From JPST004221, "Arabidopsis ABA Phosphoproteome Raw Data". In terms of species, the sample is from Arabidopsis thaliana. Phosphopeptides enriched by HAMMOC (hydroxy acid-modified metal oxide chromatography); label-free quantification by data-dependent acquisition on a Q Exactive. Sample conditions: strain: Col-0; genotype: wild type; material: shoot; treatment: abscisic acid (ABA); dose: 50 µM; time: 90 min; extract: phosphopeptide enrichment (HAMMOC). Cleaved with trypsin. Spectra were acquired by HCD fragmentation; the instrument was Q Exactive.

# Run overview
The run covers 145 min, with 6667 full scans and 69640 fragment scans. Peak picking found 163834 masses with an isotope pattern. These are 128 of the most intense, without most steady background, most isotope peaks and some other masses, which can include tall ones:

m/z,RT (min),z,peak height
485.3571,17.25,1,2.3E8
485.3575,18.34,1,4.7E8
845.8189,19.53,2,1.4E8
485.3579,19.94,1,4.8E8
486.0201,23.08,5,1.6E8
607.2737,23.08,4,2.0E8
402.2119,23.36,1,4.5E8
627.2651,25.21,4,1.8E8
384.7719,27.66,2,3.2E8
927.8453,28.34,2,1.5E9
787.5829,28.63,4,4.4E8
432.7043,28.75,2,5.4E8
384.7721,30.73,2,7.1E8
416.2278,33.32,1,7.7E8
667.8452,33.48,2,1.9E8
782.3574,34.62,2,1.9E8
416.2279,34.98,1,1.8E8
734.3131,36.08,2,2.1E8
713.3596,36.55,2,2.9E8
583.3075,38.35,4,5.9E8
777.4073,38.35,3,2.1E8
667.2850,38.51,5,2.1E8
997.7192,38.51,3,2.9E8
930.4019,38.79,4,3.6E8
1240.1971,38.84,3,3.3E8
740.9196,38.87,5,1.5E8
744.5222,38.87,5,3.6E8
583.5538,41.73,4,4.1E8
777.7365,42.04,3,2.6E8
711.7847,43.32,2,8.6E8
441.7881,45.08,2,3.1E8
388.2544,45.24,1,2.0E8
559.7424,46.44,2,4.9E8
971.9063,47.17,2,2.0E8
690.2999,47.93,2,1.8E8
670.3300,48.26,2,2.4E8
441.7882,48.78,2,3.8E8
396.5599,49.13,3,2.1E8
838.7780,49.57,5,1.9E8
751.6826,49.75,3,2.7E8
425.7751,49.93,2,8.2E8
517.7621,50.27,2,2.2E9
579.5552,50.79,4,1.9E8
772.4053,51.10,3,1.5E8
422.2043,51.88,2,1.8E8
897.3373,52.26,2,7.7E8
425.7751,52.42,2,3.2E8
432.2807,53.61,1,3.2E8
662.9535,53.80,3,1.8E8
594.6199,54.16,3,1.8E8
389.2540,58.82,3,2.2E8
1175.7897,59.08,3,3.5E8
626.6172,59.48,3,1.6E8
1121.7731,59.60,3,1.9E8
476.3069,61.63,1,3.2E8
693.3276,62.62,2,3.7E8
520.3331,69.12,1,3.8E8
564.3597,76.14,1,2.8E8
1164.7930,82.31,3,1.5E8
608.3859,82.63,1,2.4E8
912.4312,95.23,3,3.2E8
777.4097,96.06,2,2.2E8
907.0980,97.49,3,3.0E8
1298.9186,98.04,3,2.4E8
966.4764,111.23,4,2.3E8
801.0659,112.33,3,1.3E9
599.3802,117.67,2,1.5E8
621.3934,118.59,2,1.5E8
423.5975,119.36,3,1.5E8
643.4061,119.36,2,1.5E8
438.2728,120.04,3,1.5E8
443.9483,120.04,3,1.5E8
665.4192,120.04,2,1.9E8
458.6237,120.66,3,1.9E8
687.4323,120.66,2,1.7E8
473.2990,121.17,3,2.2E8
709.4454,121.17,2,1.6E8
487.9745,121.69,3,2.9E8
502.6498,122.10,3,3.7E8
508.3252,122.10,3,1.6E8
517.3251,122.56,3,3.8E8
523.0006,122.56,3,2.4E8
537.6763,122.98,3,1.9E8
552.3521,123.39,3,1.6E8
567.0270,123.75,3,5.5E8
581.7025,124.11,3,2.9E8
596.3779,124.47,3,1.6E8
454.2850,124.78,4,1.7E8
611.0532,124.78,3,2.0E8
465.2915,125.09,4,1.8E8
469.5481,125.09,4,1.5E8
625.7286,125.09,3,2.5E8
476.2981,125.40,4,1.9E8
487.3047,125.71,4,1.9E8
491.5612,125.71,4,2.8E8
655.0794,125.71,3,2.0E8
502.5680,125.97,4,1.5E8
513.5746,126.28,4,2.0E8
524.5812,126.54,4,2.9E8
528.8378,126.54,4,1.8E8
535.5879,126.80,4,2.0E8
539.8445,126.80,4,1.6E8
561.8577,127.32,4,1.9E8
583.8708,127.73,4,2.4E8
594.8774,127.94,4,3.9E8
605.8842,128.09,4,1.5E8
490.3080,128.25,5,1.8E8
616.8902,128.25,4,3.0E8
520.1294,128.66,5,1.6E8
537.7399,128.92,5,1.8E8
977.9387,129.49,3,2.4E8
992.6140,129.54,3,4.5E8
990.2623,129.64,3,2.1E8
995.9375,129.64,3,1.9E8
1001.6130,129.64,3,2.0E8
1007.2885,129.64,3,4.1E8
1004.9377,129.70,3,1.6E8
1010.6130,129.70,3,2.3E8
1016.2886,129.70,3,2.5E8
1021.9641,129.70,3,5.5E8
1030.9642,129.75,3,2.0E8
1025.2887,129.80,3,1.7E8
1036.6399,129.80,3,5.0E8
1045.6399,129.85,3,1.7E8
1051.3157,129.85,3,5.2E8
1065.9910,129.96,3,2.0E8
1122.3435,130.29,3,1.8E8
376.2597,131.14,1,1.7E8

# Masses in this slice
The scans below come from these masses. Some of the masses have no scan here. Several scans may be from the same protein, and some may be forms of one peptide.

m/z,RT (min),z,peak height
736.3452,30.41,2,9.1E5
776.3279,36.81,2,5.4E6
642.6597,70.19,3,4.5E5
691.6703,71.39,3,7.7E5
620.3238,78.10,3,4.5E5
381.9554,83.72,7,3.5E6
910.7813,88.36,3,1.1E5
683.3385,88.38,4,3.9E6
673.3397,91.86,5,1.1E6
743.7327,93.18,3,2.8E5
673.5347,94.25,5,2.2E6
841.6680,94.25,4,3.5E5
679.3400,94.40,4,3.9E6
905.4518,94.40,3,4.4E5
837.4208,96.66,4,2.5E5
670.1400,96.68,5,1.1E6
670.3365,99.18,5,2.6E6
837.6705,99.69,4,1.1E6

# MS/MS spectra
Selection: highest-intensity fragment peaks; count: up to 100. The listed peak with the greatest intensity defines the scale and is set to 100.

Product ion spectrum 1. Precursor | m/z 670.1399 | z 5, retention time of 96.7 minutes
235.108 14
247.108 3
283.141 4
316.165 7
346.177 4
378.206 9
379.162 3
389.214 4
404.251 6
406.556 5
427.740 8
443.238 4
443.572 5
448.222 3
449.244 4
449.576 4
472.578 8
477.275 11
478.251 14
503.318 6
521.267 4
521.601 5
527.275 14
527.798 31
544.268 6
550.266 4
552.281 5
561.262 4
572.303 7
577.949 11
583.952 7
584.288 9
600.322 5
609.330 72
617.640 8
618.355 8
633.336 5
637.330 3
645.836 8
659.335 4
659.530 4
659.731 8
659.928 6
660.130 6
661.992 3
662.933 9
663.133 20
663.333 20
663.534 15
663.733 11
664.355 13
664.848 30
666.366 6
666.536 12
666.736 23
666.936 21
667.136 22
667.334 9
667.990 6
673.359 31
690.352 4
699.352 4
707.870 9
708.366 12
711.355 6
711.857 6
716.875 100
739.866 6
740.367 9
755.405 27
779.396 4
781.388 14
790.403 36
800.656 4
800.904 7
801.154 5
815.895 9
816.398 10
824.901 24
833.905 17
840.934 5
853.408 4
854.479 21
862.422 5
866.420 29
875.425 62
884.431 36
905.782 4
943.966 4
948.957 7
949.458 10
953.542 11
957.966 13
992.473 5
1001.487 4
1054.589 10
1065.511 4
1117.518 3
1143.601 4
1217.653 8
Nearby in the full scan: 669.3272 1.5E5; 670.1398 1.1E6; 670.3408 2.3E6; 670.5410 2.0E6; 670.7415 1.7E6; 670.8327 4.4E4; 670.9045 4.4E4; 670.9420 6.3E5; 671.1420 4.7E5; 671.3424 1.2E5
Proposed peptides:
#1 FSVNGKPIYHFMGTSTFSQYTVVHDVSVAK, high
Source protein: Alcohol dehydrogenase class-3 (ADH2, Q96533)
Explained peaks: 235.108 = b_2, 316.165 = b_3-H2O, 378.206 = y_7 2+, 379.162 = int SQY, 404.251 = y_4, 406.556 = y_11 3+, 427.740 = y_8 2+, 448.222 = b_4, 449.244 = y_12 3+, 449.576 = y_12 3+ isotope, 477.275 = y_9 2+, 478.251 = y_13 3+, 503.318 = y_5, 527.275 = y_14 3+, 527.798 = y_10 2+, 572.303 = b_10 2+, 600.322 = y_11-H2O 2+, 609.330 = y_11 2+, 633.336 = b_6, 645.836 = b_11 2+, 664.355 = y_12-H2O 2+, 664.848 = y_12-NH3 2+, 666.536 = parent-H2O 5+, 666.736 = parent-NH3 5+, 666.936 = parent-NH3 5+ isotope, 667.136 = parent-NH3 5+ 2nd isotope, 667.334 = parent-NH3 5+ 3rd isotope, 667.990 = b_18 3+, 673.359 = y_12 2+, 707.870 = y_13-H2O 2+, 708.366 = y_13-NH3 2+, 711.355 = b_12 2+, 711.857 = b_12 2+ isotope, 716.875 = y_13 2+, 739.866 = b_13 2+, 740.367 = b_13 2+ isotope, 755.405 = y_7, 781.388 = b_14-H2O 2+, 824.901 = b_15-H2O 2+, 833.905 = b_15 2+, 840.934 = y_15 2+, 854.479 = y_8, 875.425 = b_16-H2O 2+, 884.431 = b_16 2+, 948.957 = b_17-H2O 2+, 949.458 = b_17-NH3 2+, 953.542 = y_9, 957.966 = b_17 2+, 992.473 = b_18-H2O 2+, 1001.487 = b_18 2+, 1054.589 = y_10, 1065.511 = b_19 2+, 1143.601 = b_10, 1217.653 = y_11

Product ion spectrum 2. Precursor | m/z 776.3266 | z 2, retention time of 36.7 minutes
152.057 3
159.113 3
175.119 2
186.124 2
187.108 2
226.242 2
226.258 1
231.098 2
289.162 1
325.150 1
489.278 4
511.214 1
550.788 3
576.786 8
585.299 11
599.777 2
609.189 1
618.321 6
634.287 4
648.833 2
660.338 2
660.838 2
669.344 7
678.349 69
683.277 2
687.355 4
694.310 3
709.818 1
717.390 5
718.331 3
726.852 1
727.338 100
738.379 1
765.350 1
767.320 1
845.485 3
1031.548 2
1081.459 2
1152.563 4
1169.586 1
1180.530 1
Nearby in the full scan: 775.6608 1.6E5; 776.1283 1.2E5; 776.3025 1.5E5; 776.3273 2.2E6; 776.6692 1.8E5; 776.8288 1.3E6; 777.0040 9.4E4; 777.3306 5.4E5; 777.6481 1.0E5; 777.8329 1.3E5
Proposed peptides:
#1 SVS(ph)S(ph)GEKVESLNR, high
Source protein: Transcription initiation factor TFIID subunit 8 (TAF8, Q9SYZ9)
Explained peaks: 159.113 = a_2, 175.119 = y_1, 187.108 = b_2, 289.162 = y_2, 489.278 = y_4, 550.788 = y_10-H3PO4 2+, 599.777 = y_10 2+, 609.189 = b_6-H3PO4, 618.321 = y_5, 634.287 = y_11-H3PO4 2+, 683.277 = y_11 2+, 717.390 = y_6, 727.338 = parent-H3PO4 2+, 767.320 = parent-H2O 2+, 845.485 = y_7, 1031.548 = y_9, 1180.530 = y_10-H2O

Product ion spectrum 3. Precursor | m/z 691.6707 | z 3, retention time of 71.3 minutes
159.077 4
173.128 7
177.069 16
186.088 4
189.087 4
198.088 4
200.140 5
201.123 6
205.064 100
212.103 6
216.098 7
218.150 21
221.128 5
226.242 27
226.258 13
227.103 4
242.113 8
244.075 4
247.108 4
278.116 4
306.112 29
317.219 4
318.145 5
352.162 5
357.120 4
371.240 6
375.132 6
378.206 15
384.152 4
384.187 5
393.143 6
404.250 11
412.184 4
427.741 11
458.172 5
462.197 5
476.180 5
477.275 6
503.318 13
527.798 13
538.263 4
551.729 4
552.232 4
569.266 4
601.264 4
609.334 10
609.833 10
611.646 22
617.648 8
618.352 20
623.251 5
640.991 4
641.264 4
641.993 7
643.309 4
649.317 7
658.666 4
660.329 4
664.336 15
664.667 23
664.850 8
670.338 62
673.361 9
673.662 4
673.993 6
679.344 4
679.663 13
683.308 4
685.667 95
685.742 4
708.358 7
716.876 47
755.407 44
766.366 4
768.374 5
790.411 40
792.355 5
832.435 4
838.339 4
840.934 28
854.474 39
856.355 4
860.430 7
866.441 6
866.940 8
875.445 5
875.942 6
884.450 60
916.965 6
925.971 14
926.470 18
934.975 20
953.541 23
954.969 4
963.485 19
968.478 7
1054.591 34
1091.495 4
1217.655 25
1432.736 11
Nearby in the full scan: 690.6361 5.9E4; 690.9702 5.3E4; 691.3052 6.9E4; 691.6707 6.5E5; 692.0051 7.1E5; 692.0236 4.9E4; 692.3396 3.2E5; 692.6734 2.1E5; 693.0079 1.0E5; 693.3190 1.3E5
Compared with scan 1, the neutral mass is about 1273.67 Da lighter. Shared peaks include that scan's y_9 2+, y_10, y_10 2+, y_11, y_11 2+, y_12 2+, y_13 2+ and y_15 2+.
Proposed peptides:
#1 M(ox)GTSTFSQYTVVHDVSVAK, high
Source protein: Alcohol dehydrogenase class-3 (ADH2, Q96533)
Explained peaks: 159.077 = int GT, 177.069 = a_2, 189.087 = int TS, 198.088 = int SQ-H2O, 200.140 = y_2-H2O, 201.123 = y_2-NH3, 205.064 = b_2, 216.098 = int SQ, 218.150 = y_2, 242.113 = b_3-CH4SO, 278.116 = a_3, 306.112 = b_3, 317.219 = y_3, 352.162 = int VHD, 375.132 = b_4-H2O, 378.206 = y_7 2+, 393.143 = b_4, 404.250 = y_4, 427.741 = y_8 2+, 476.180 = b_5-H2O, 477.275 = y_9 2+, 503.318 = y_5, 527.798 = y_10 2+, 609.334 = y_11 2+, 609.833 = y_11 2+ isotope, 618.352 = y_6, 623.251 = b_6-H2O, 641.264 = b_6, 664.850 = y_12-NH3 2+, 670.338 = parent-CH4SO 3+, 673.361 = y_12 2+, 685.667 = parent-H2O 3+, 708.358 = y_13-NH3 2+, 716.876 = y_13 2+, 755.407 = y_7, 790.411 = y_14 2+, 792.355 = b_8-CH4SO, 838.339 = b_8-H2O, 840.934 = y_15 2+, 854.474 = y_8, 856.355 = b_8, 875.445 = y_16-H2O 2+, 875.942 = y_16-NH3 2+, 884.450 = y_16 2+, 925.971 = y_17-H2O 2+, 926.470 = y_17-H2O 2+ isotope, 934.975 = y_17 2+, 953.541 = y_9, 954.969 = y_18-NH3 2+, 963.485 = y_18 2+, 1054.591 = y_10, 1217.655 = y_11, 1432.736 = y_13

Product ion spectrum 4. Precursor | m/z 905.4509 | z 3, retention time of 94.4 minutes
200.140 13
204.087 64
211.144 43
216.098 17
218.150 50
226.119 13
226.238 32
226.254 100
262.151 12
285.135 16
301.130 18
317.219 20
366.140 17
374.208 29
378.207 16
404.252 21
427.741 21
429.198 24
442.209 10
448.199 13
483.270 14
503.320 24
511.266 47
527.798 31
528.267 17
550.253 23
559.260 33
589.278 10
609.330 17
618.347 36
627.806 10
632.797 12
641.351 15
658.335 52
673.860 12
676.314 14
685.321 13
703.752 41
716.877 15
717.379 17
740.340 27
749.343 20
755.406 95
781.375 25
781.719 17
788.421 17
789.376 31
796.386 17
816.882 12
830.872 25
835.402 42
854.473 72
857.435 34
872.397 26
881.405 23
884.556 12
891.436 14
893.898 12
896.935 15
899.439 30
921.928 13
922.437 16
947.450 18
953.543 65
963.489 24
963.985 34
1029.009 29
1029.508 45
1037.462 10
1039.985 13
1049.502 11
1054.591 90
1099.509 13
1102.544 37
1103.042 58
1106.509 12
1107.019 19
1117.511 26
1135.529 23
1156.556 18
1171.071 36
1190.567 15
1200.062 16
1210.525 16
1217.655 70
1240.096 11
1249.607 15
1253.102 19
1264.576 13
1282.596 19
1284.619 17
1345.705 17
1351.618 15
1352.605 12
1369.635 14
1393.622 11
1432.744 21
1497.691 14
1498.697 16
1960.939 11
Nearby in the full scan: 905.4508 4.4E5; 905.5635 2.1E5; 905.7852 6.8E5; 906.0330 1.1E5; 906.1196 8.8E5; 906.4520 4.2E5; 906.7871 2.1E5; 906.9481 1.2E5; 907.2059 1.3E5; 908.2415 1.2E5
Against scan 1, the neutral mass is about 632.33 Da lighter. Recurring here: that scan's y_8, y_8 2+, y_9, y_10, y_10 2+, y_11, y_11 2+ and y_13 2+. Shifted by that mass, divided by the ion's charge: that scan's b_10 to 511.266 (b_4 here), b_18 2+ to 685.321 (b_12 2+ here), b_19 2+ to 749.343 (b_13 2+ here).
Proposed peptides:
#1 PIYHFMGTSTFSQYTVVHDVSVAK, high
Source protein: Alcohol dehydrogenase class-3 (ADH2, Q96533)
Explained peaks: 200.140 = y_2-H2O, 211.144 = b_2, 216.098 = int SQ, 218.150 = y_2, 285.135 = int HF, 301.130 = int YH, 317.219 = y_3, 374.208 = b_3, 378.207 = y_7 2+, 404.252 = y_4, 427.741 = y_8 2+, 448.199 = int YHF, 483.270 = a_4, 503.320 = y_5, 511.266 = b_4, 527.798 = y_10 2+, 559.260 = b_10-H2O 2+, 609.330 = y_11 2+, 618.347 = y_6, 632.797 = b_11-H2O 2+, 658.335 = b_5, 676.314 = b_12-H2O 2+, 685.321 = b_12 2+, 716.877 = y_13 2+, 717.379 = y_13 2+ isotope, 740.340 = b_13-H2O 2+, 749.343 = b_13 2+, 755.406 = y_7, 789.376 = b_6, 830.872 = b_14 2+, 835.402 = y_22 3+, 854.473 = y_8, 872.397 = b_15-H2O 2+, 881.405 = b_15 2+, 899.439 = parent-H2O 3+, 921.928 = b_16-H2O 2+, 922.437 = b_16-H2O 2+ isotope, 947.450 = b_8, 953.543 = y_9, 963.489 = y_18 2+, 963.985 = y_18 2+ isotope, 1029.009 = y_19 2+, 1029.508 = y_19 2+ isotope, 1054.591 = y_10, 1102.544 = y_20 2+, 1103.042 = y_20 2+ isotope, 1106.509 = b_19 2+, 1107.019 = b_19 2+ isotope, 1117.511 = b_10-H2O, 1135.529 = b_10, 1171.071 = y_21 2+, 1190.567 = b_21-H2O 2+, 1217.655 = y_11, 1240.096 = b_22-H2O 2+, 1264.576 = b_11-H2O, 1282.596 = b_11, 1284.619 = b_23 2+, 1345.705 = y_12, 1351.618 = b_12-H2O, 1369.635 = b_12, 1432.744 = y_13, 1497.691 = b_13, 1498.697 = b_13 isotope

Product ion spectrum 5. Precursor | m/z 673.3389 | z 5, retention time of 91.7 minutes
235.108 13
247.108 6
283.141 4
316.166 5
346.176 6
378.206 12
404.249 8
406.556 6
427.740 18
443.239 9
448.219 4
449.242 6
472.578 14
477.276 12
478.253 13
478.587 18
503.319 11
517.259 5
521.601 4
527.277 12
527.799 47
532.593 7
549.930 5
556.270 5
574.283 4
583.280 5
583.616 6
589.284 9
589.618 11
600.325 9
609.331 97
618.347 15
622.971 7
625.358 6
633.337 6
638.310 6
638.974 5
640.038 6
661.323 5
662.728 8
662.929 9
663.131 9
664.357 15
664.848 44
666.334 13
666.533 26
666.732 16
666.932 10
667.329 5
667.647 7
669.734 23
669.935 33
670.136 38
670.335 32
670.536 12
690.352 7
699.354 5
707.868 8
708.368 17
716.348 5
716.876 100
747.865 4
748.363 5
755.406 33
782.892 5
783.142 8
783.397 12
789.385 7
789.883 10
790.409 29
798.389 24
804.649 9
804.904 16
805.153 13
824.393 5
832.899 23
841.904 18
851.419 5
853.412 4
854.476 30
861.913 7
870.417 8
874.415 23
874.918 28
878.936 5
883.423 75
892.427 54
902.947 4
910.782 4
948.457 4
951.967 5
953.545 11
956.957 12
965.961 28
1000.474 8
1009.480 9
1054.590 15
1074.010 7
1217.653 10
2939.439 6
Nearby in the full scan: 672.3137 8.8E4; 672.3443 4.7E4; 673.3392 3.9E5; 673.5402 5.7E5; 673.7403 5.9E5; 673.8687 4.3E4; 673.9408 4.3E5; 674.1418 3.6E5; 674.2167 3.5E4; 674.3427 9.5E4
Compared with scan 1, the neutral mass is about 15.99 Da heavier. The peaks in common include scan 1's y_10 2+, y_11, y_11 2+, y_11 3+, y_12 3+, y_13 2+, y_13 3+ and y_14 3+. Moved by the same mass, divided by the ion's charge: that scan's b_13 2+ to 747.865, b_15 2+ to 841.904, b_16 2+ to 892.427, b_17 2+ to 965.961, b_18 2+ to 1009.480.
Proposed peptides:
#1 FSVNGKPIYHFM(ox)GTSTFSQYTVVHDVSVAK, high
Source protein: Alcohol dehydrogenase class-3 (ADH2, Q96533)
Explained peaks: 235.108 = b_2, 316.166 = b_3-H2O, 378.206 = y_7 2+, 404.249 = y_4, 406.556 = y_11 3+, 427.740 = y_8 2+, 448.219 = b_4, 449.242 = y_12 3+, 477.276 = y_9 2+, 478.253 = y_13 3+, 478.587 = y_13 3+ isotope, 503.319 = y_5, 527.277 = y_14 3+, 527.799 = y_10 2+, 532.593 = b_14 3+, 609.331 = y_11 2+, 618.347 = y_6, 633.337 = b_6, 664.357 = y_12-H2O 2+, 664.848 = y_12-NH3 2+, 669.734 = parent-H2O 5+, 669.935 = parent-NH3 5+, 670.136 = parent-NH3 5+ isotope, 670.335 = parent-NH3 5+ 2nd isotope, 670.536 = parent-NH3 5+ 3rd isotope, 707.868 = y_13-H2O 2+, 708.368 = y_13-NH3 2+, 716.876 = y_13 2+, 747.865 = b_13 2+, 748.363 = b_13 2+ isotope, 755.406 = y_7, 789.385 = b_14-H2O 2+, 789.883 = b_14-H2O 2+ isotope, 790.409 = y_14 2+, 798.389 = b_14 2+, 832.899 = b_15-H2O 2+, 841.904 = b_15 2+, 854.476 = y_8, 883.423 = b_16-H2O 2+, 892.427 = b_16 2+, 910.782 = y_24 3+, 953.545 = y_9, 956.957 = b_17-H2O 2+, 965.961 = b_17 2+, 1000.474 = b_18-H2O 2+, 1009.480 = b_18 2+, 1054.590 = y_10, 1217.653 = y_11

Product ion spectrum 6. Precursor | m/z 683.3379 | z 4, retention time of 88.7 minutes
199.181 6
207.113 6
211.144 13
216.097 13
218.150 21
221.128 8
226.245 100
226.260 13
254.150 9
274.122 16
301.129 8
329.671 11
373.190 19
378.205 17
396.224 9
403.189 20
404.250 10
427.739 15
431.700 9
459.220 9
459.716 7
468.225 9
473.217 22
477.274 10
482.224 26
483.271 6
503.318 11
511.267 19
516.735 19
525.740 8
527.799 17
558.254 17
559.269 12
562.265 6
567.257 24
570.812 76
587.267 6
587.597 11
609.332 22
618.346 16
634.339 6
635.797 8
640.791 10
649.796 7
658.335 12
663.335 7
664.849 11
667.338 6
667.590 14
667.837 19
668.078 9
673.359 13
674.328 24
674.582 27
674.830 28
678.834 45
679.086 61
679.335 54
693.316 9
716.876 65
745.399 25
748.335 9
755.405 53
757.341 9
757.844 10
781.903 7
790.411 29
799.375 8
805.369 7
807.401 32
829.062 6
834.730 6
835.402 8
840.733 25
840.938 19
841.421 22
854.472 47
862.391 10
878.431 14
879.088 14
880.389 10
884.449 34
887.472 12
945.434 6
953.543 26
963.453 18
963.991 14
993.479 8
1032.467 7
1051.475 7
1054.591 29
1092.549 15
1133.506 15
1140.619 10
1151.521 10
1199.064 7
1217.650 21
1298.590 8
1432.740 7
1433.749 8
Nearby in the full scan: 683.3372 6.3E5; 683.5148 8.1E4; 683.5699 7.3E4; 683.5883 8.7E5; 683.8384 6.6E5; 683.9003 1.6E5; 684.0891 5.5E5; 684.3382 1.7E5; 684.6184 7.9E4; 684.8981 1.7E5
Relative to scan 4, the neutral mass is about 15.99 Da heavier. Recurring here: that scan's y_8 2+, y_9, y_10, y_10 2+, y_11, y_11 2+, y_13 and y_13 2+. Moved by the same mass, divided by the ion's charge: scan 4's b_6 to 805.369, b_10 to 1151.521, b_11 to 1298.590, b_12 2+ to 693.316, b_13 2+ to 757.341.
Proposed peptides:
#1 PIYHFM(ox)GTSTFSQYTVVHDVSVAK, high
Source protein: Alcohol dehydrogenase class-3 (ADH2, Q96533)
Explained peaks: 211.144 = b_2, 216.097 = int SQ, 218.150 = y_2, 301.129 = int YH, 329.671 = b_5 2+, 378.205 = y_7 2+, 403.189 = b_6 2+, 404.250 = y_4, 427.739 = y_8 2+, 431.700 = b_7 2+, 473.217 = b_8-H2O 2+, 477.274 = y_9 2+, 482.224 = b_8 2+, 483.271 = a_4, 503.318 = y_5, 511.267 = b_4, 516.735 = b_9-H2O 2+, 525.740 = b_9 2+, 527.799 = y_10 2+, 567.257 = b_10-H2O 2+, 609.332 = y_11 2+, 618.346 = y_6, 640.791 = b_11-H2O 2+, 649.796 = b_11 2+, 658.335 = b_5, 664.849 = y_12-NH3 2+, 667.338 = parent-CH4SO 4+, 667.590 = parent-CH4SO 4+ isotope, 667.837 = parent-CH4SO 4+ 2nd isotope, 673.359 = y_12 2+, 678.834 = parent-H2O 4+, 679.086 = parent-NH3 4+, 679.335 = parent-NH3 4+ isotope, 693.316 = b_12 2+, 716.876 = y_13 2+, 748.335 = b_13-H2O 2+, 755.405 = y_7, 757.341 = b_13 2+, 757.844 = b_13 2+ isotope, 781.903 = y_14-NH3 2+, 790.411 = y_14 2+, 805.369 = b_6, 840.733 = y_22 3+, 840.938 = y_15 2+, 854.472 = y_8, 862.391 = b_7, 878.431 = y_23 3+, 880.389 = b_15-H2O 2+, 884.449 = y_16 2+, 945.434 = b_8-H2O, 953.543 = y_9, 1032.467 = b_9-H2O, 1054.591 = y_10, 1133.506 = b_10-H2O, 1151.521 = b_10, 1217.650 = y_11, 1298.590 = b_11, 1432.740 = y_13, 1433.749 = y_13 isotope

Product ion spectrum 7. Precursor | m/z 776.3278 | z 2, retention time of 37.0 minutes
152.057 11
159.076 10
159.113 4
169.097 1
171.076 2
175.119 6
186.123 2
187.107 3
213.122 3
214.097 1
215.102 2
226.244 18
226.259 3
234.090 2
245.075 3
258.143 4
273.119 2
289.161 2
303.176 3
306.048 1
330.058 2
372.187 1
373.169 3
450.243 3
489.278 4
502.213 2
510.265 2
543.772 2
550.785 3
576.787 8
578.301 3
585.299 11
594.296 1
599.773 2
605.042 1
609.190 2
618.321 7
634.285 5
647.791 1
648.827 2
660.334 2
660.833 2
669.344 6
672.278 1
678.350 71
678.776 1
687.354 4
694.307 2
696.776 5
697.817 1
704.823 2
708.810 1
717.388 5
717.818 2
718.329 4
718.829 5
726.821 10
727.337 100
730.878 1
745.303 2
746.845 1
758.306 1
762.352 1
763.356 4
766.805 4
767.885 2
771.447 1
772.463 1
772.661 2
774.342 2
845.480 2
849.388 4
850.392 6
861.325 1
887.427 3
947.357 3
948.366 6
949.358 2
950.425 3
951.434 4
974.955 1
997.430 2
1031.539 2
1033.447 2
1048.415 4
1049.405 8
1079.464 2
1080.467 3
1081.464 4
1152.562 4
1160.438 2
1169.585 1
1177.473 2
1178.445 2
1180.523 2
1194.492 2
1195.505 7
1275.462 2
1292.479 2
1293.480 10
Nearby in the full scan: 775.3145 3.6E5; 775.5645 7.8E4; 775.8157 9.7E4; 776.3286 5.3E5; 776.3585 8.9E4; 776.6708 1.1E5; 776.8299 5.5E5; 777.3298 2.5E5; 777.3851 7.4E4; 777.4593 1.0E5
The same precursor as scan 2 and at about the same time. Shared peaks include that scan's y_1, y_2, y_4, y_5, y_6, y_7, y_9 and y_10 2+.
Proposed peptides:
#1 SVS(ph)S(ph)GEKVESLNR, fairly high
#2 S(ph)VSS(ph)GEKVESLNR, very low
Source protein: Transcription initiation factor TFIID subunit 8 (TAF8, Q9SYZ9)
Explained peaks (best match): 159.113 = a_2, 169.097 = b_2-H2O, 175.119 = y_1, 187.107 = b_2, 289.161 = y_2, 489.278 = y_4, 550.785 = y_10-H3PO4 2+, 599.773 = y_10 2+, 609.190 = b_6-H3PO4, 618.321 = y_5, 634.285 = y_11-H3PO4 2+, 717.388 = y_6, 727.337 = parent-H3PO4 2+, 845.480 = y_7, 1031.539 = y_9, 1180.523 = y_10-H2O

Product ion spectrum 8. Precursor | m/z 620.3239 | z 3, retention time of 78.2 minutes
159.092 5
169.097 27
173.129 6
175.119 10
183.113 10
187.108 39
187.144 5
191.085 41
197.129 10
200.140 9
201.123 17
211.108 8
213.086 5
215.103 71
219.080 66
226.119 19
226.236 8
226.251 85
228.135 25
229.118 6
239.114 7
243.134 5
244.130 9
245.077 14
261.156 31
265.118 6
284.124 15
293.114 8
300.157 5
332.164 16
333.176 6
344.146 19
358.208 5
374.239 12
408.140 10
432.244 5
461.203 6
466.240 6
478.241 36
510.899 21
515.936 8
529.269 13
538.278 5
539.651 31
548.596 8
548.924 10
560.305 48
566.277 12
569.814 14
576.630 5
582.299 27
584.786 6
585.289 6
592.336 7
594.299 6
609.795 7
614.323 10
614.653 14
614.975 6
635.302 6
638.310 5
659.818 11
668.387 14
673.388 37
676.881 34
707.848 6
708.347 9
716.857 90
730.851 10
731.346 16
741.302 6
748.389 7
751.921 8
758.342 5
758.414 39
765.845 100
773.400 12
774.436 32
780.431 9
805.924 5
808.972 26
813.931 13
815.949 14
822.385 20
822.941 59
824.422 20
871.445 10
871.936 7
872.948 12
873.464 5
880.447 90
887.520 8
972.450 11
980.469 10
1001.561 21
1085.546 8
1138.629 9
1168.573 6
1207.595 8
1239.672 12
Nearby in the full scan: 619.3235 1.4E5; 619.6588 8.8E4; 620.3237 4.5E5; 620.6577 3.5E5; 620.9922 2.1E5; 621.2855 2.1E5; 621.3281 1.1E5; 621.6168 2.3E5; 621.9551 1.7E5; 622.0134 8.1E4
Proposed peptides:
#1 VDEYITHNLTLGEINK, high
Source protein: Alcohol dehydrogenase class-3 (ADH2, Q96533)
Explained peaks: 187.108 = a_2, 215.103 = b_2, 244.130 = y_2-NH3, 261.156 = y_2, 300.157 = int LGE, 344.146 = b_3, 374.239 = y_3, 408.140 = int DEY, 466.240 = int ITHN, 560.305 = y_5, 569.814 = y_10 2+, 584.786 = b_10-H2O 2+, 585.289 = b_10-H2O 2+ isotope, 614.323 = parent-H2O 3+, 614.653 = parent-NH3 3+, 673.388 = y_6, 676.881 = y_12 2+, 758.414 = y_13 2+, 774.436 = y_7, 813.931 = y_14-H2O 2+, 822.941 = y_14 2+, 871.445 = y_15-H2O 2+, 871.936 = y_15-NH3 2+, 880.447 = y_15 2+, 887.520 = y_8, 972.450 = b_8, 1001.561 = y_9, 1138.629 = y_10, 1168.573 = b_10-H2O, 1239.672 = y_11

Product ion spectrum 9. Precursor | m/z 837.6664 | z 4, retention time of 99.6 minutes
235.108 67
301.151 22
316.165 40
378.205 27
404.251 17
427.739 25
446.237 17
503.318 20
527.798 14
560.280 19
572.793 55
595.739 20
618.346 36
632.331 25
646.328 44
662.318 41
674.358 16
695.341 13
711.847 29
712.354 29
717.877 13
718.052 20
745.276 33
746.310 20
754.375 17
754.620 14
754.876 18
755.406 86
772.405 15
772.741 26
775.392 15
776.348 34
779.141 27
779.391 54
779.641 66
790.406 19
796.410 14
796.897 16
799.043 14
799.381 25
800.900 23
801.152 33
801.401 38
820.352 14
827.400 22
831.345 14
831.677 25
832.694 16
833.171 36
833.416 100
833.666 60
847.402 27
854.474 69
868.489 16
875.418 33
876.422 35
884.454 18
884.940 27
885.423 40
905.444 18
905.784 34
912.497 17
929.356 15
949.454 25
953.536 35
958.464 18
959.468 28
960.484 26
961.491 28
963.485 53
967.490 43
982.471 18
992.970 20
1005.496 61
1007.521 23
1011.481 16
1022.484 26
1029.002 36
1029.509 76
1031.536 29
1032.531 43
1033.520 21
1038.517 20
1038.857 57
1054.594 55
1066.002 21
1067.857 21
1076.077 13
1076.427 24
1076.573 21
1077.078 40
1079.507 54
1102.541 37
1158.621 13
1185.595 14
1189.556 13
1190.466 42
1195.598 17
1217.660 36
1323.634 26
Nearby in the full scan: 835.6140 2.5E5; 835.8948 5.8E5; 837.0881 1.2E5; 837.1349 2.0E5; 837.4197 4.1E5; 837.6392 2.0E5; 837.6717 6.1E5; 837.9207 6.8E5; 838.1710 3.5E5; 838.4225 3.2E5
Compared with scan 1, the neutral mass is about 0.97 Da heavier. Shared peaks include scan 1's y_7, y_7 2+, y_8, y_8 2+, y_9, y_10, y_10 2+ and y_11. Moved by the same mass, divided by the ion's charge: scan 1's b_10 2+ to 572.793, b_11 2+ to 646.328, b_12 2+ to 711.847, b_17 2+ to 958.464, b_19 2+ to 1066.002.
Proposed peptides:
#1 FSVN(deam)GKPIYHFMGTSTFSQYTVVHDVSVAK, fairly high
Source protein: Alcohol dehydrogenase class-3 (ADH2, Q96533)
Explained peaks: 235.108 = b_2, 301.151 = int N(deam)GK, 316.165 = b_3-H2O, 378.205 = y_7 2+, 404.251 = y_4, 427.739 = y_8 2+, 503.318 = y_5, 527.798 = y_10 2+, 572.793 = b_10 2+, 618.346 = y_6, 646.328 = b_11 2+, 711.847 = b_12 2+, 712.354 = b_12 2+ isotope, 754.375 = y_27 4+, 754.620 = y_27 4+ isotope, 754.876 = y_27 4+ 2nd isotope, 755.406 = y_7, 779.141 = y_28 4+, 779.391 = y_28 4+ isotope, 779.641 = y_28 4+ 2nd isotope, 790.406 = y_14 2+, 799.043 = b_21 3+, 799.381 = b_21 3+ isotope, 800.900 = y_29 4+, 801.152 = y_29 4+ isotope, 801.401 = y_29 4+ 2nd isotope, 833.171 = parent-H2O 4+, 833.416 = parent-NH3 4+, 833.666 = parent-NH3 4+ isotope, 854.474 = y_8, 884.454 = y_16 2+, 905.444 = y_24 3+, 905.784 = y_24 3+ isotope, 949.454 = b_17-H2O 2+, 953.536 = y_9, 958.464 = b_17 2+, 963.485 = y_18 2+, 992.970 = b_18-H2O 2+, 1005.496 = y_27 3+, 1007.521 = b_9, 1029.002 = y_19 2+, 1029.509 = y_19 2+ isotope, 1038.517 = y_28 3+, 1038.857 = y_28 3+ isotope, 1054.594 = y_10, 1066.002 = b_19 2+, 1067.857 = b_29 3+, 1102.541 = y_20 2+, 1189.556 = b_21-NH3 2+, 1217.660 = y_11

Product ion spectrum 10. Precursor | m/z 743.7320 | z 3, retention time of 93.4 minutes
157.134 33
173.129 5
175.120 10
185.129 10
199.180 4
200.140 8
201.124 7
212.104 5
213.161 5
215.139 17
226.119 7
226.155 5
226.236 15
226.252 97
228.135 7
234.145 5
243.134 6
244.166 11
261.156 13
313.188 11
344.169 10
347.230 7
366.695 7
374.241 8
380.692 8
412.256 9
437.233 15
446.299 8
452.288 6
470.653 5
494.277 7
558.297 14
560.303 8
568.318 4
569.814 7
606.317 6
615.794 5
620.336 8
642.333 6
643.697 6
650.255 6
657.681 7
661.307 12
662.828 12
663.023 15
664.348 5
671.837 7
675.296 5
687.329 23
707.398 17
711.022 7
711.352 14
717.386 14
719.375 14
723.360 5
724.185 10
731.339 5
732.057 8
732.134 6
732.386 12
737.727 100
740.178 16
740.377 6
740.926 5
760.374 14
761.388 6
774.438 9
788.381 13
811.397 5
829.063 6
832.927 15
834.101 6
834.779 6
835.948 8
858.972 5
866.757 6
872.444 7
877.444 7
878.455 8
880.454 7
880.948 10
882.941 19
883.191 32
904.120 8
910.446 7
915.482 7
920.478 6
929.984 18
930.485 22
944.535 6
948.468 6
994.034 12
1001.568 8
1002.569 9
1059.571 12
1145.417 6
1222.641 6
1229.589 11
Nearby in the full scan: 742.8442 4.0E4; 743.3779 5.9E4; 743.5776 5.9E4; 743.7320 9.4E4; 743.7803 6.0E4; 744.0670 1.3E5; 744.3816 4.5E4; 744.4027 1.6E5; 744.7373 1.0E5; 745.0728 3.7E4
Relative to scan 8, this peptide measures about 370.22 Da heavier. Recurring here: scan 8's y_2, y_3, y_5, y_7, y_9, y_10 2+ and y_15 2+.
Proposed peptides:
#1 EIKVDEYITHNLTLGEINK, high
Source protein: Alcohol dehydrogenase class-3 (ADH2, Q96533)
Explained peaks: 215.139 = a_2, 243.134 = b_2, 261.156 = y_2, 374.241 = y_3, 452.288 = b_4-H2O, 560.303 = y_5, 569.814 = y_10 2+, 620.336 = y_11 2+, 662.828 = b_11-H2O 2+, 663.023 = y_17 3+, 671.837 = b_11 2+, 719.375 = b_12-H2O 2+, 737.727 = parent-H2O 3+, 774.438 = y_7, 877.444 = b_7, 880.454 = y_15 2+, 880.948 = y_15 2+ isotope, 929.984 = y_16 2+, 930.485 = y_16 2+ isotope, 994.034 = y_17 2+, 1001.568 = y_9, 1002.569 = y_9 isotope, 1222.641 = y_11-NH3

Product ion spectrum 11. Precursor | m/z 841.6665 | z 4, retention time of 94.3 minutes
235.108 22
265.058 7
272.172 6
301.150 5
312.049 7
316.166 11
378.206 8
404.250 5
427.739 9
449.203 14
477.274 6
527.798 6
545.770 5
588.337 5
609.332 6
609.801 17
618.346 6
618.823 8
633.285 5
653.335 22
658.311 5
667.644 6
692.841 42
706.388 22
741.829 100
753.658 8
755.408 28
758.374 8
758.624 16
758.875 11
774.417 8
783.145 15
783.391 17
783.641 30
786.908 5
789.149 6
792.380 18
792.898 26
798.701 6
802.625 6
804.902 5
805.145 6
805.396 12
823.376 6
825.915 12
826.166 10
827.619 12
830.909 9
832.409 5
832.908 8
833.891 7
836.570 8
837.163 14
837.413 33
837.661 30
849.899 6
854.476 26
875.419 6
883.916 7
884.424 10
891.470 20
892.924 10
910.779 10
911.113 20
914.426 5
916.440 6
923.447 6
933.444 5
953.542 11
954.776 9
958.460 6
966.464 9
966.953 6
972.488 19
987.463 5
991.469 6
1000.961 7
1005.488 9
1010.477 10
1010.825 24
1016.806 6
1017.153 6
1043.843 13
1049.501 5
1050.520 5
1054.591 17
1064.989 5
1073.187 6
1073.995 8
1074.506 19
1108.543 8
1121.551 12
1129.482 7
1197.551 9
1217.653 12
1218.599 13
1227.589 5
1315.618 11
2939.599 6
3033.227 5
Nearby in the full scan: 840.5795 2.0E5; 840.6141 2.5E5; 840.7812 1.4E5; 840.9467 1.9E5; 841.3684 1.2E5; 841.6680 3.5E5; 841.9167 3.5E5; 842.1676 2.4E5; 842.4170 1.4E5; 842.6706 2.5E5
Relative to scan 5, the neutral mass is about 0.98 Da heavier. Shared peaks include that scan's y_8 2+, y_9, y_9 2+, y_10, y_10 2+, y_11, y_11 2+ and y_24 3+. Moved by the same mass, divided by the ion's charge: that scan's b_4 to 449.203, b_16 2+ to 892.924, b_17 2+ to 966.464.
Proposed peptides:
#1 FSVN(deam)GKPIYHFM(ox)GTSTFSQYTVVHDVSVAK, fairly high
Source protein: Alcohol dehydrogenase class-3 (ADH2, Q96533)
Explained peaks: 235.108 = b_2, 301.150 = int N(deam)GK, 316.166 = b_3-H2O, 378.206 = y_7 2+, 404.250 = y_4, 427.739 = y_8 2+, 449.203 = b_4, 477.274 = y_9 2+, 527.798 = y_10 2+, 609.332 = y_11 2+, 618.346 = y_6, 755.408 = y_7, 758.374 = y_27 4+, 758.624 = y_27 4+ isotope, 758.875 = y_27 4+ 2nd isotope, 783.145 = y_28 4+, 783.391 = y_28 4+ isotope, 783.641 = y_28 4+ 2nd isotope, 804.902 = y_29 4+, 833.891 = b_15-NH3 2+, 837.163 = parent-H2O 4+, 837.413 = parent-NH3 4+, 837.661 = parent-NH3 4+ isotope, 854.476 = y_8, 883.916 = b_16-H2O 2+, 884.424 = b_16-H2O 2+ isotope, 892.924 = b_16 2+, 910.779 = y_24 3+, 911.113 = y_24 3+ isotope, 953.542 = y_9, 966.464 = b_17 2+, 972.488 = y_26 3+, 987.463 = b_26 3+, 1000.961 = b_18-H2O 2+, 1010.825 = y_27 3+, 1043.843 = y_28 3+, 1049.501 = b_28 3+, 1054.591 = y_10, 1064.989 = b_19-H2O 2+, 1073.187 = b_29 3+, 1073.995 = b_19 2+, 1074.506 = b_19 2+ isotope, 1197.551 = b_21-NH3 2+, 1217.653 = y_11

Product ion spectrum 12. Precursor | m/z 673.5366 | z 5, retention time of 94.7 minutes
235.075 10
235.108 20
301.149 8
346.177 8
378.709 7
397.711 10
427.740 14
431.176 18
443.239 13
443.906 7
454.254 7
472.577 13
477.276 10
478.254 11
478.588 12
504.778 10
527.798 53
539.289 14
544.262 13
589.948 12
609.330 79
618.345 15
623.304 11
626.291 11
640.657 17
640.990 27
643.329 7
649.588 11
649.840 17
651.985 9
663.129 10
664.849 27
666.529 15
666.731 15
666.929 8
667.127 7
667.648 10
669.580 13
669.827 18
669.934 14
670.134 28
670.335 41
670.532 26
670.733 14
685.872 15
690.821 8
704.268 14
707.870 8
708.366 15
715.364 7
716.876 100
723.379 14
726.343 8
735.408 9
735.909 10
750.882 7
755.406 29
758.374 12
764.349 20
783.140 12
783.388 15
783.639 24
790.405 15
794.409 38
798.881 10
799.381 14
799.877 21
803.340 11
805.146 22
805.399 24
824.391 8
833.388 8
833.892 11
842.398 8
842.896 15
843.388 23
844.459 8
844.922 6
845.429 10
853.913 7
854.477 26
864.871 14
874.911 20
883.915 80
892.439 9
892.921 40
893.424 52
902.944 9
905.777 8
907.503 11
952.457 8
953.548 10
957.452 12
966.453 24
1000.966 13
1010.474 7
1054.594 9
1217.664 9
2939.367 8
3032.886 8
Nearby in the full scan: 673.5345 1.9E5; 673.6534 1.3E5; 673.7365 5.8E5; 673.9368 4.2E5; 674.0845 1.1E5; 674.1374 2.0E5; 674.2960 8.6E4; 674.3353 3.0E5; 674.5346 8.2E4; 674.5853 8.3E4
The same neutral mass as scan 11, at another charge and at about the same time. Shared peaks include that scan's y_8, y_8 2+, y_9, y_9 2+, y_10, y_10 2+, y_11 and y_11 2+.
Proposed peptides:
#1 FSVN(deam)GKPIYHFM(ox)GTSTFSQYTVVHDVSVAK, fairly high
Source protein: Alcohol dehydrogenase class-3 (ADH2, Q96533)
Explained peaks: 235.108 = b_2, 301.149 = int N(deam)GK, 427.740 = y_8 2+, 477.276 = y_9 2+, 478.254 = y_13 3+, 478.588 = y_13 3+ isotope, 527.798 = y_10 2+, 609.330 = y_11 2+, 618.345 = y_6, 664.849 = y_12-NH3 2+, 669.934 = parent-H2O 5+, 670.134 = parent-NH3 5+, 670.335 = parent-NH3 5+ isotope, 670.532 = parent-NH3 5+ 2nd isotope, 670.733 = parent-NH3 5+ 3rd isotope, 707.870 = y_13-H2O 2+, 708.366 = y_13-NH3 2+, 716.876 = y_13 2+, 755.406 = y_7, 790.405 = y_14 2+, 798.881 = b_14 2+, 799.381 = b_14 2+ isotope, 799.877 = b_14 2+ 2nd isotope, 833.388 = b_15-H2O 2+, 833.892 = b_15-NH3 2+, 842.398 = b_15 2+, 842.896 = b_15 2+ isotope, 844.459 = b_8, 854.477 = y_8, 883.915 = b_16-H2O 2+, 892.921 = b_16 2+, 893.424 = b_16 2+ isotope, 953.548 = y_9, 957.452 = b_17-H2O 2+, 966.453 = b_17 2+, 1000.966 = b_18-H2O 2+, 1054.594 = y_10, 1217.664 = y_11

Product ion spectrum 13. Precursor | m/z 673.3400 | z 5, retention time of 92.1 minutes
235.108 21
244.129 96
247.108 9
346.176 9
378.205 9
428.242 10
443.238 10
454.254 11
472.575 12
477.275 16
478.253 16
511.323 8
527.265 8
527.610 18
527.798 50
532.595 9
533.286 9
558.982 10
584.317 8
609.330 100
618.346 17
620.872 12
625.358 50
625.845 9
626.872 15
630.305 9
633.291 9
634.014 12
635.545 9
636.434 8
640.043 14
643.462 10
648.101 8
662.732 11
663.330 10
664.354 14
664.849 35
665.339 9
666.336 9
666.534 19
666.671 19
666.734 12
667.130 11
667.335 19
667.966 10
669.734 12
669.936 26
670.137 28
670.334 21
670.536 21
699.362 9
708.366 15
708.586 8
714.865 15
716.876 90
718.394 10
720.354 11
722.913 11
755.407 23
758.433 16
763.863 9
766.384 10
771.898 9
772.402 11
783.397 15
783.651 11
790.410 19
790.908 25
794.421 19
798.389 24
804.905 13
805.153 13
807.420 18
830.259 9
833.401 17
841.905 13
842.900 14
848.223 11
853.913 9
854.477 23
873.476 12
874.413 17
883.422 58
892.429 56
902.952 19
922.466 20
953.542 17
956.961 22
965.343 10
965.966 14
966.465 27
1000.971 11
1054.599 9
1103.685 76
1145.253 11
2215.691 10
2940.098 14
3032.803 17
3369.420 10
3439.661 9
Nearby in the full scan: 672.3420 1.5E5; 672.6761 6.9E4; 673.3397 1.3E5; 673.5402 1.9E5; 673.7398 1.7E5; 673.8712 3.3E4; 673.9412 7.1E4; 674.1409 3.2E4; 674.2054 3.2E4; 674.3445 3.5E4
Same precursor as scan 5 and at about the same time. The peaks in common include that scan's y_9, y_9 2+, y_10, y_10 2+, y_11 2+, y_13 2+, y_13 3+ and y_14 2+.
Proposed peptides:
#1 FSVNGKPIYHFM(ox)GTSTFSQYTVVHDVSVAK, fairly high
Source protein: Alcohol dehydrogenase class-3 (ADH2, Q96533)
Explained peaks: 235.108 = b_2, 378.205 = y_7 2+, 477.275 = y_9 2+, 478.253 = y_13 3+, 527.798 = y_10 2+, 532.595 = b_14 3+, 609.330 = y_11 2+, 618.346 = y_6, 664.354 = y_12-H2O 2+, 664.849 = y_12-NH3 2+, 669.734 = parent-H2O 5+, 669.936 = parent-NH3 5+, 670.137 = parent-NH3 5+ isotope, 670.334 = parent-NH3 5+ 2nd isotope, 670.536 = parent-NH3 5+ 3rd isotope, 708.366 = y_13-NH3 2+, 716.876 = y_13 2+, 755.407 = y_7, 790.410 = y_14 2+, 790.908 = y_14 2+ isotope, 798.389 = b_14 2+, 841.905 = b_15 2+, 854.477 = y_8, 883.422 = b_16-H2O 2+, 892.429 = b_16 2+, 953.542 = y_9, 956.961 = b_17-H2O 2+, 965.966 = b_17 2+, 966.465 = b_17 2+ isotope, 1000.971 = b_18-NH3 2+, 1054.599 = y_10

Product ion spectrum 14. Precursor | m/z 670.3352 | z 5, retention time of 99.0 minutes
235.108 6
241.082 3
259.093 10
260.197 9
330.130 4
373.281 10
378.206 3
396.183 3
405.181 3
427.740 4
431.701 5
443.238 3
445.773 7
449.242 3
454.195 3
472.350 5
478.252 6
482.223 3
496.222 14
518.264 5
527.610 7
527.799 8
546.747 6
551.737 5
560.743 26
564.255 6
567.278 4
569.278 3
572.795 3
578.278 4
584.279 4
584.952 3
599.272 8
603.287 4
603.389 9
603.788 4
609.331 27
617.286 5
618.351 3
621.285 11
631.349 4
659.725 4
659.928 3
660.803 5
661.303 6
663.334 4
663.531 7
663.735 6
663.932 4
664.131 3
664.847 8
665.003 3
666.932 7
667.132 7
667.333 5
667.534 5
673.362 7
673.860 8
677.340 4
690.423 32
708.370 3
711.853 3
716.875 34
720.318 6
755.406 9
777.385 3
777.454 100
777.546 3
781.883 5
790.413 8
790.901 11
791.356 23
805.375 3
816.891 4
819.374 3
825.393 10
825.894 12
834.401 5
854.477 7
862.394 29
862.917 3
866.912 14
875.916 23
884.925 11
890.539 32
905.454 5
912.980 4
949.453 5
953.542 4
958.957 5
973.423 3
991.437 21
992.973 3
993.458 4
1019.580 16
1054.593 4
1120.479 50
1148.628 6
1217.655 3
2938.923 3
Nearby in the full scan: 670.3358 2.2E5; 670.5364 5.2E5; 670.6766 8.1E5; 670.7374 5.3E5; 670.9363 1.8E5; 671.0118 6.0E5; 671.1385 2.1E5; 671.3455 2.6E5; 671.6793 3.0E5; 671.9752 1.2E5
The same neutral mass as scan 9, at another charge. The peaks in common include scan 9's y_8, y_8 2+, y_9, y_10, y_10 2+, y_11, y_14 2+ and y_24 3+.
Proposed peptides:
#1 FSVN(deam)GKPIYHFMGTSTFSQYTVVHDVSVAK, medium
Source protein: Alcohol dehydrogenase class-3 (ADH2, Q96533), if the peptide is right
Explained peaks: 235.108 = b_2, 378.206 = y_7 2+, 427.740 = y_8 2+, 449.242 = y_12 3+, 478.252 = y_13 3+, 527.799 = y_10 2+, 572.795 = b_10 2+, 609.331 = y_11 2+, 618.351 = y_6, 664.847 = y_12-NH3 2+, 666.932 = parent-NH3 5+, 667.132 = parent-NH3 5+ isotope, 667.333 = parent-NH3 5+ 2nd isotope, 667.534 = parent-NH3 5+ 3rd isotope, 673.362 = y_12 2+, 673.860 = y_12 2+ isotope, 708.370 = y_13-NH3 2+, 711.853 = b_12 2+, 716.875 = y_13 2+, 755.406 = y_7, 781.883 = b_14-H2O 2+, 790.413 = y_14 2+, 825.393 = b_15-H2O 2+, 825.894 = b_15-NH3 2+, 834.401 = b_15 2+, 854.477 = y_8, 875.916 = b_16-H2O 2+, 884.925 = b_16 2+, 905.454 = y_24 3+, 949.453 = b_17-H2O 2+, 953.542 = y_9, 992.973 = b_18-H2O 2+, 993.458 = b_18-NH3 2+, 1054.593 = y_10, 1217.655 = y_11

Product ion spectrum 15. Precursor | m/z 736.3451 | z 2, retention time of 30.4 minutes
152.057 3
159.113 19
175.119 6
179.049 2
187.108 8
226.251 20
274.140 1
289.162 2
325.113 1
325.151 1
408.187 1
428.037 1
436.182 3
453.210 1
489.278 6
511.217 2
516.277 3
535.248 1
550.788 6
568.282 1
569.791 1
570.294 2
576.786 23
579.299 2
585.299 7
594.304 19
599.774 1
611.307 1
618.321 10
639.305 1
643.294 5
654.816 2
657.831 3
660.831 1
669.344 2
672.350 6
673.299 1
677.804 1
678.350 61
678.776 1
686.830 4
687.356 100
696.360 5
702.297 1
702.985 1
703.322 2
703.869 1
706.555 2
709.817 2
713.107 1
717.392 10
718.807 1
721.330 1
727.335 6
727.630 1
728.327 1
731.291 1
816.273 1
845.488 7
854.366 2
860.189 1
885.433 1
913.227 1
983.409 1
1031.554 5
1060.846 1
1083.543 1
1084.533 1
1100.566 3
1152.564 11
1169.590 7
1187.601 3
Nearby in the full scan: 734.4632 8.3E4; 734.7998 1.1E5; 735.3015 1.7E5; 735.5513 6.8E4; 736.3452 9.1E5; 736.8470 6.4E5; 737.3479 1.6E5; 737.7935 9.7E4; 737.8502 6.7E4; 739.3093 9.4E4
Compared with scan 2, this peptide measures about 79.96 Da lighter. Recurring here: scan 2's y_1, y_2, y_4, y_5, y_6, y_7, y_9 and y_10 2+. Moved by the same mass, divided by the ion's charge: that scan's y_11 2+ to 643.294.
Proposed peptides:
#1 SVSS(ph)GEKVESLNR, high
Source protein: Transcription initiation factor TFIID subunit 8 (TAF8, Q9SYZ9)
Explained peaks: 159.113 = a_2, 175.119 = y_1, 187.108 = b_2, 274.140 = b_3, 289.162 = y_2, 489.278 = y_4, 516.277 = y_9 2+, 550.788 = y_10-H3PO4 2+, 594.304 = y_11-H3PO4 2+, 599.774 = y_10 2+, 618.321 = y_5, 643.294 = y_11 2+, 687.356 = parent-H3PO4 2+, 717.392 = y_6, 727.335 = parent-H2O 2+, 845.488 = y_7, 854.366 = b_8, 885.433 = b_9-H3PO4, 983.409 = b_9, 1031.554 = y_9, 1100.566 = y_10-H3PO4, 1187.601 = y_11-H3PO4

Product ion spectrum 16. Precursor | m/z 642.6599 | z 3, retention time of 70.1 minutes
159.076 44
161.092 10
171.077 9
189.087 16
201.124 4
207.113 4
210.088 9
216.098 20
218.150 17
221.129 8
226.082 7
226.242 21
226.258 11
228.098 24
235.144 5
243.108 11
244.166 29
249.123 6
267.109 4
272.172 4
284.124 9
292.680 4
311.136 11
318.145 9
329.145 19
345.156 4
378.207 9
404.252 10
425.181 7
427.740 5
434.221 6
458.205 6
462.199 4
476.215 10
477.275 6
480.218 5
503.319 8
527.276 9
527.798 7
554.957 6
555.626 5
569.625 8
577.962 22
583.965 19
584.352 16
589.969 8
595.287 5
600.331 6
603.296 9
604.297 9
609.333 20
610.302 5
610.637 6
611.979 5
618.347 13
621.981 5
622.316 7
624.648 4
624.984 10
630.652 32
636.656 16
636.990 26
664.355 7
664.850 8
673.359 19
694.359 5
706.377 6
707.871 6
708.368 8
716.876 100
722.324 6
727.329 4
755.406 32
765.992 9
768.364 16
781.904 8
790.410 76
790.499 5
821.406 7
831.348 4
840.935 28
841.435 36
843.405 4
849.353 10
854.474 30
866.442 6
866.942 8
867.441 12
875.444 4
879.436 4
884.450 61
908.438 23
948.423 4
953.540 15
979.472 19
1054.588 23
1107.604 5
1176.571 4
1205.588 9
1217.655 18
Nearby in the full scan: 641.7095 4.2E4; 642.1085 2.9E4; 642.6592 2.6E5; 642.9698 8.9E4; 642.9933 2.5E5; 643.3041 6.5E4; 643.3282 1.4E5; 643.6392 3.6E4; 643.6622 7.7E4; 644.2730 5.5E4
Compared with scan 4, this peptide measures about 788.37 Da lighter. Shared peaks include that scan's y_8, y_8 2+, y_9, y_10, y_10 2+, y_11, y_11 2+ and y_13 2+. Shifted by that mass: that scan's b_8 to 159.076 (b_2 here).
Proposed peptides:
#1 GTSTFSQYTVVHDVSVAK, high
Source protein: Alcohol dehydrogenase class-3 (ADH2, Q96533)
Explained peaks: 159.076 = b_2, 161.092 = int TS-CO, 171.077 = int TS-H2O, 189.087 = int TS, 201.124 = y_2-NH3, 216.098 = int SQ, 218.150 = y_2, 221.129 = int TF-CO, 228.098 = b_3-H2O, 249.123 = int TF, 329.145 = b_4-H2O, 378.207 = y_7 2+, 404.252 = y_4, 427.740 = y_8 2+, 476.215 = b_5-H2O, 477.275 = y_9 2+, 503.319 = y_5, 527.798 = y_10 2+, 589.969 = y_16 3+, 600.331 = y_6-H2O, 609.333 = y_11 2+, 618.347 = y_6, 636.656 = parent-H2O 3+, 636.990 = parent-NH3 3+, 664.355 = y_12-H2O 2+, 664.850 = y_12-NH3 2+, 673.359 = y_12 2+, 707.871 = y_13-H2O 2+, 708.368 = y_13-NH3 2+, 716.876 = y_13 2+, 755.406 = y_7, 781.904 = y_14-NH3 2+, 790.410 = y_14 2+, 840.935 = y_15 2+, 841.435 = y_15 2+ isotope, 854.474 = y_8, 875.444 = y_16-H2O 2+, 884.450 = y_16 2+, 953.540 = y_9, 1054.588 = y_10, 1217.655 = y_11

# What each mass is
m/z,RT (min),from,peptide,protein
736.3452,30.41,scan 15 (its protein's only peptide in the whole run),SVSS(ph)GEKVESLNR,TAF8 (rests on one peptide)
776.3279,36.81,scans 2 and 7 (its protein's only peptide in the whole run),SVS(ph)S(ph)GEKVESLNR,TAF8 (rests on one peptide)
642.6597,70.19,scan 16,GTSTFSQYTVVHDVSVAK,ADH2
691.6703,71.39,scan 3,M(ox)GTSTFSQYTVVHDVSVAK,ADH2
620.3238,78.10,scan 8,VDEYITHNLTLGEINK,ADH2
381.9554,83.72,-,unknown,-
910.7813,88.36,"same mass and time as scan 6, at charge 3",PIYHFM(ox)GTSTFSQYTVVHDVSVAK,ADH2
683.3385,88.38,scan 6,PIYHFM(ox)GTSTFSQYTVVHDVSVAK,ADH2
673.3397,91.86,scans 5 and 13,FSVNGKPIYHFM(ox)GTSTFSQYTVVHDVSVAK,ADH2
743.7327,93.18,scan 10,EIKVDEYITHNLTLGEINK,ADH2
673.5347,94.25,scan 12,FSVN(deam)GKPIYHFM(ox)GTSTFSQYTVVHDVSVAK,ADH2
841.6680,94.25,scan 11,FSVN(deam)GKPIYHFM(ox)GTSTFSQYTVVHDVSVAK,ADH2
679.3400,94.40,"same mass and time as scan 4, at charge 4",PIYHFMGTSTFSQYTVVHDVSVAK,ADH2
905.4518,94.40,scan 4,PIYHFMGTSTFSQYTVVHDVSVAK,ADH2
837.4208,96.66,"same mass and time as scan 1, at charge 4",FSVNGKPIYHFMGTSTFSQYTVVHDVSVAK,ADH2
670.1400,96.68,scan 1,FSVNGKPIYHFMGTSTFSQYTVVHDVSVAK,ADH2
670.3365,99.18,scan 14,FSVN(deam)GKPIYHFMGTSTFSQYTVVHDVSVAK (uncertain),"ADH2, if the peptide is right"
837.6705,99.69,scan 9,FSVN(deam)GKPIYHFMGTSTFSQYTVVHDVSVAK,ADH2

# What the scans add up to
- Scans 1, 3, 4, 5, 6, 8, 9, 10, 11, 12, 13 and 16: 6 peptides of Alcohol dehydrogenase class-3 (ADH2, Q96533). These scans cover residues 133-162 and 342-360 of its 379 residues. Scan 14 may belong here too.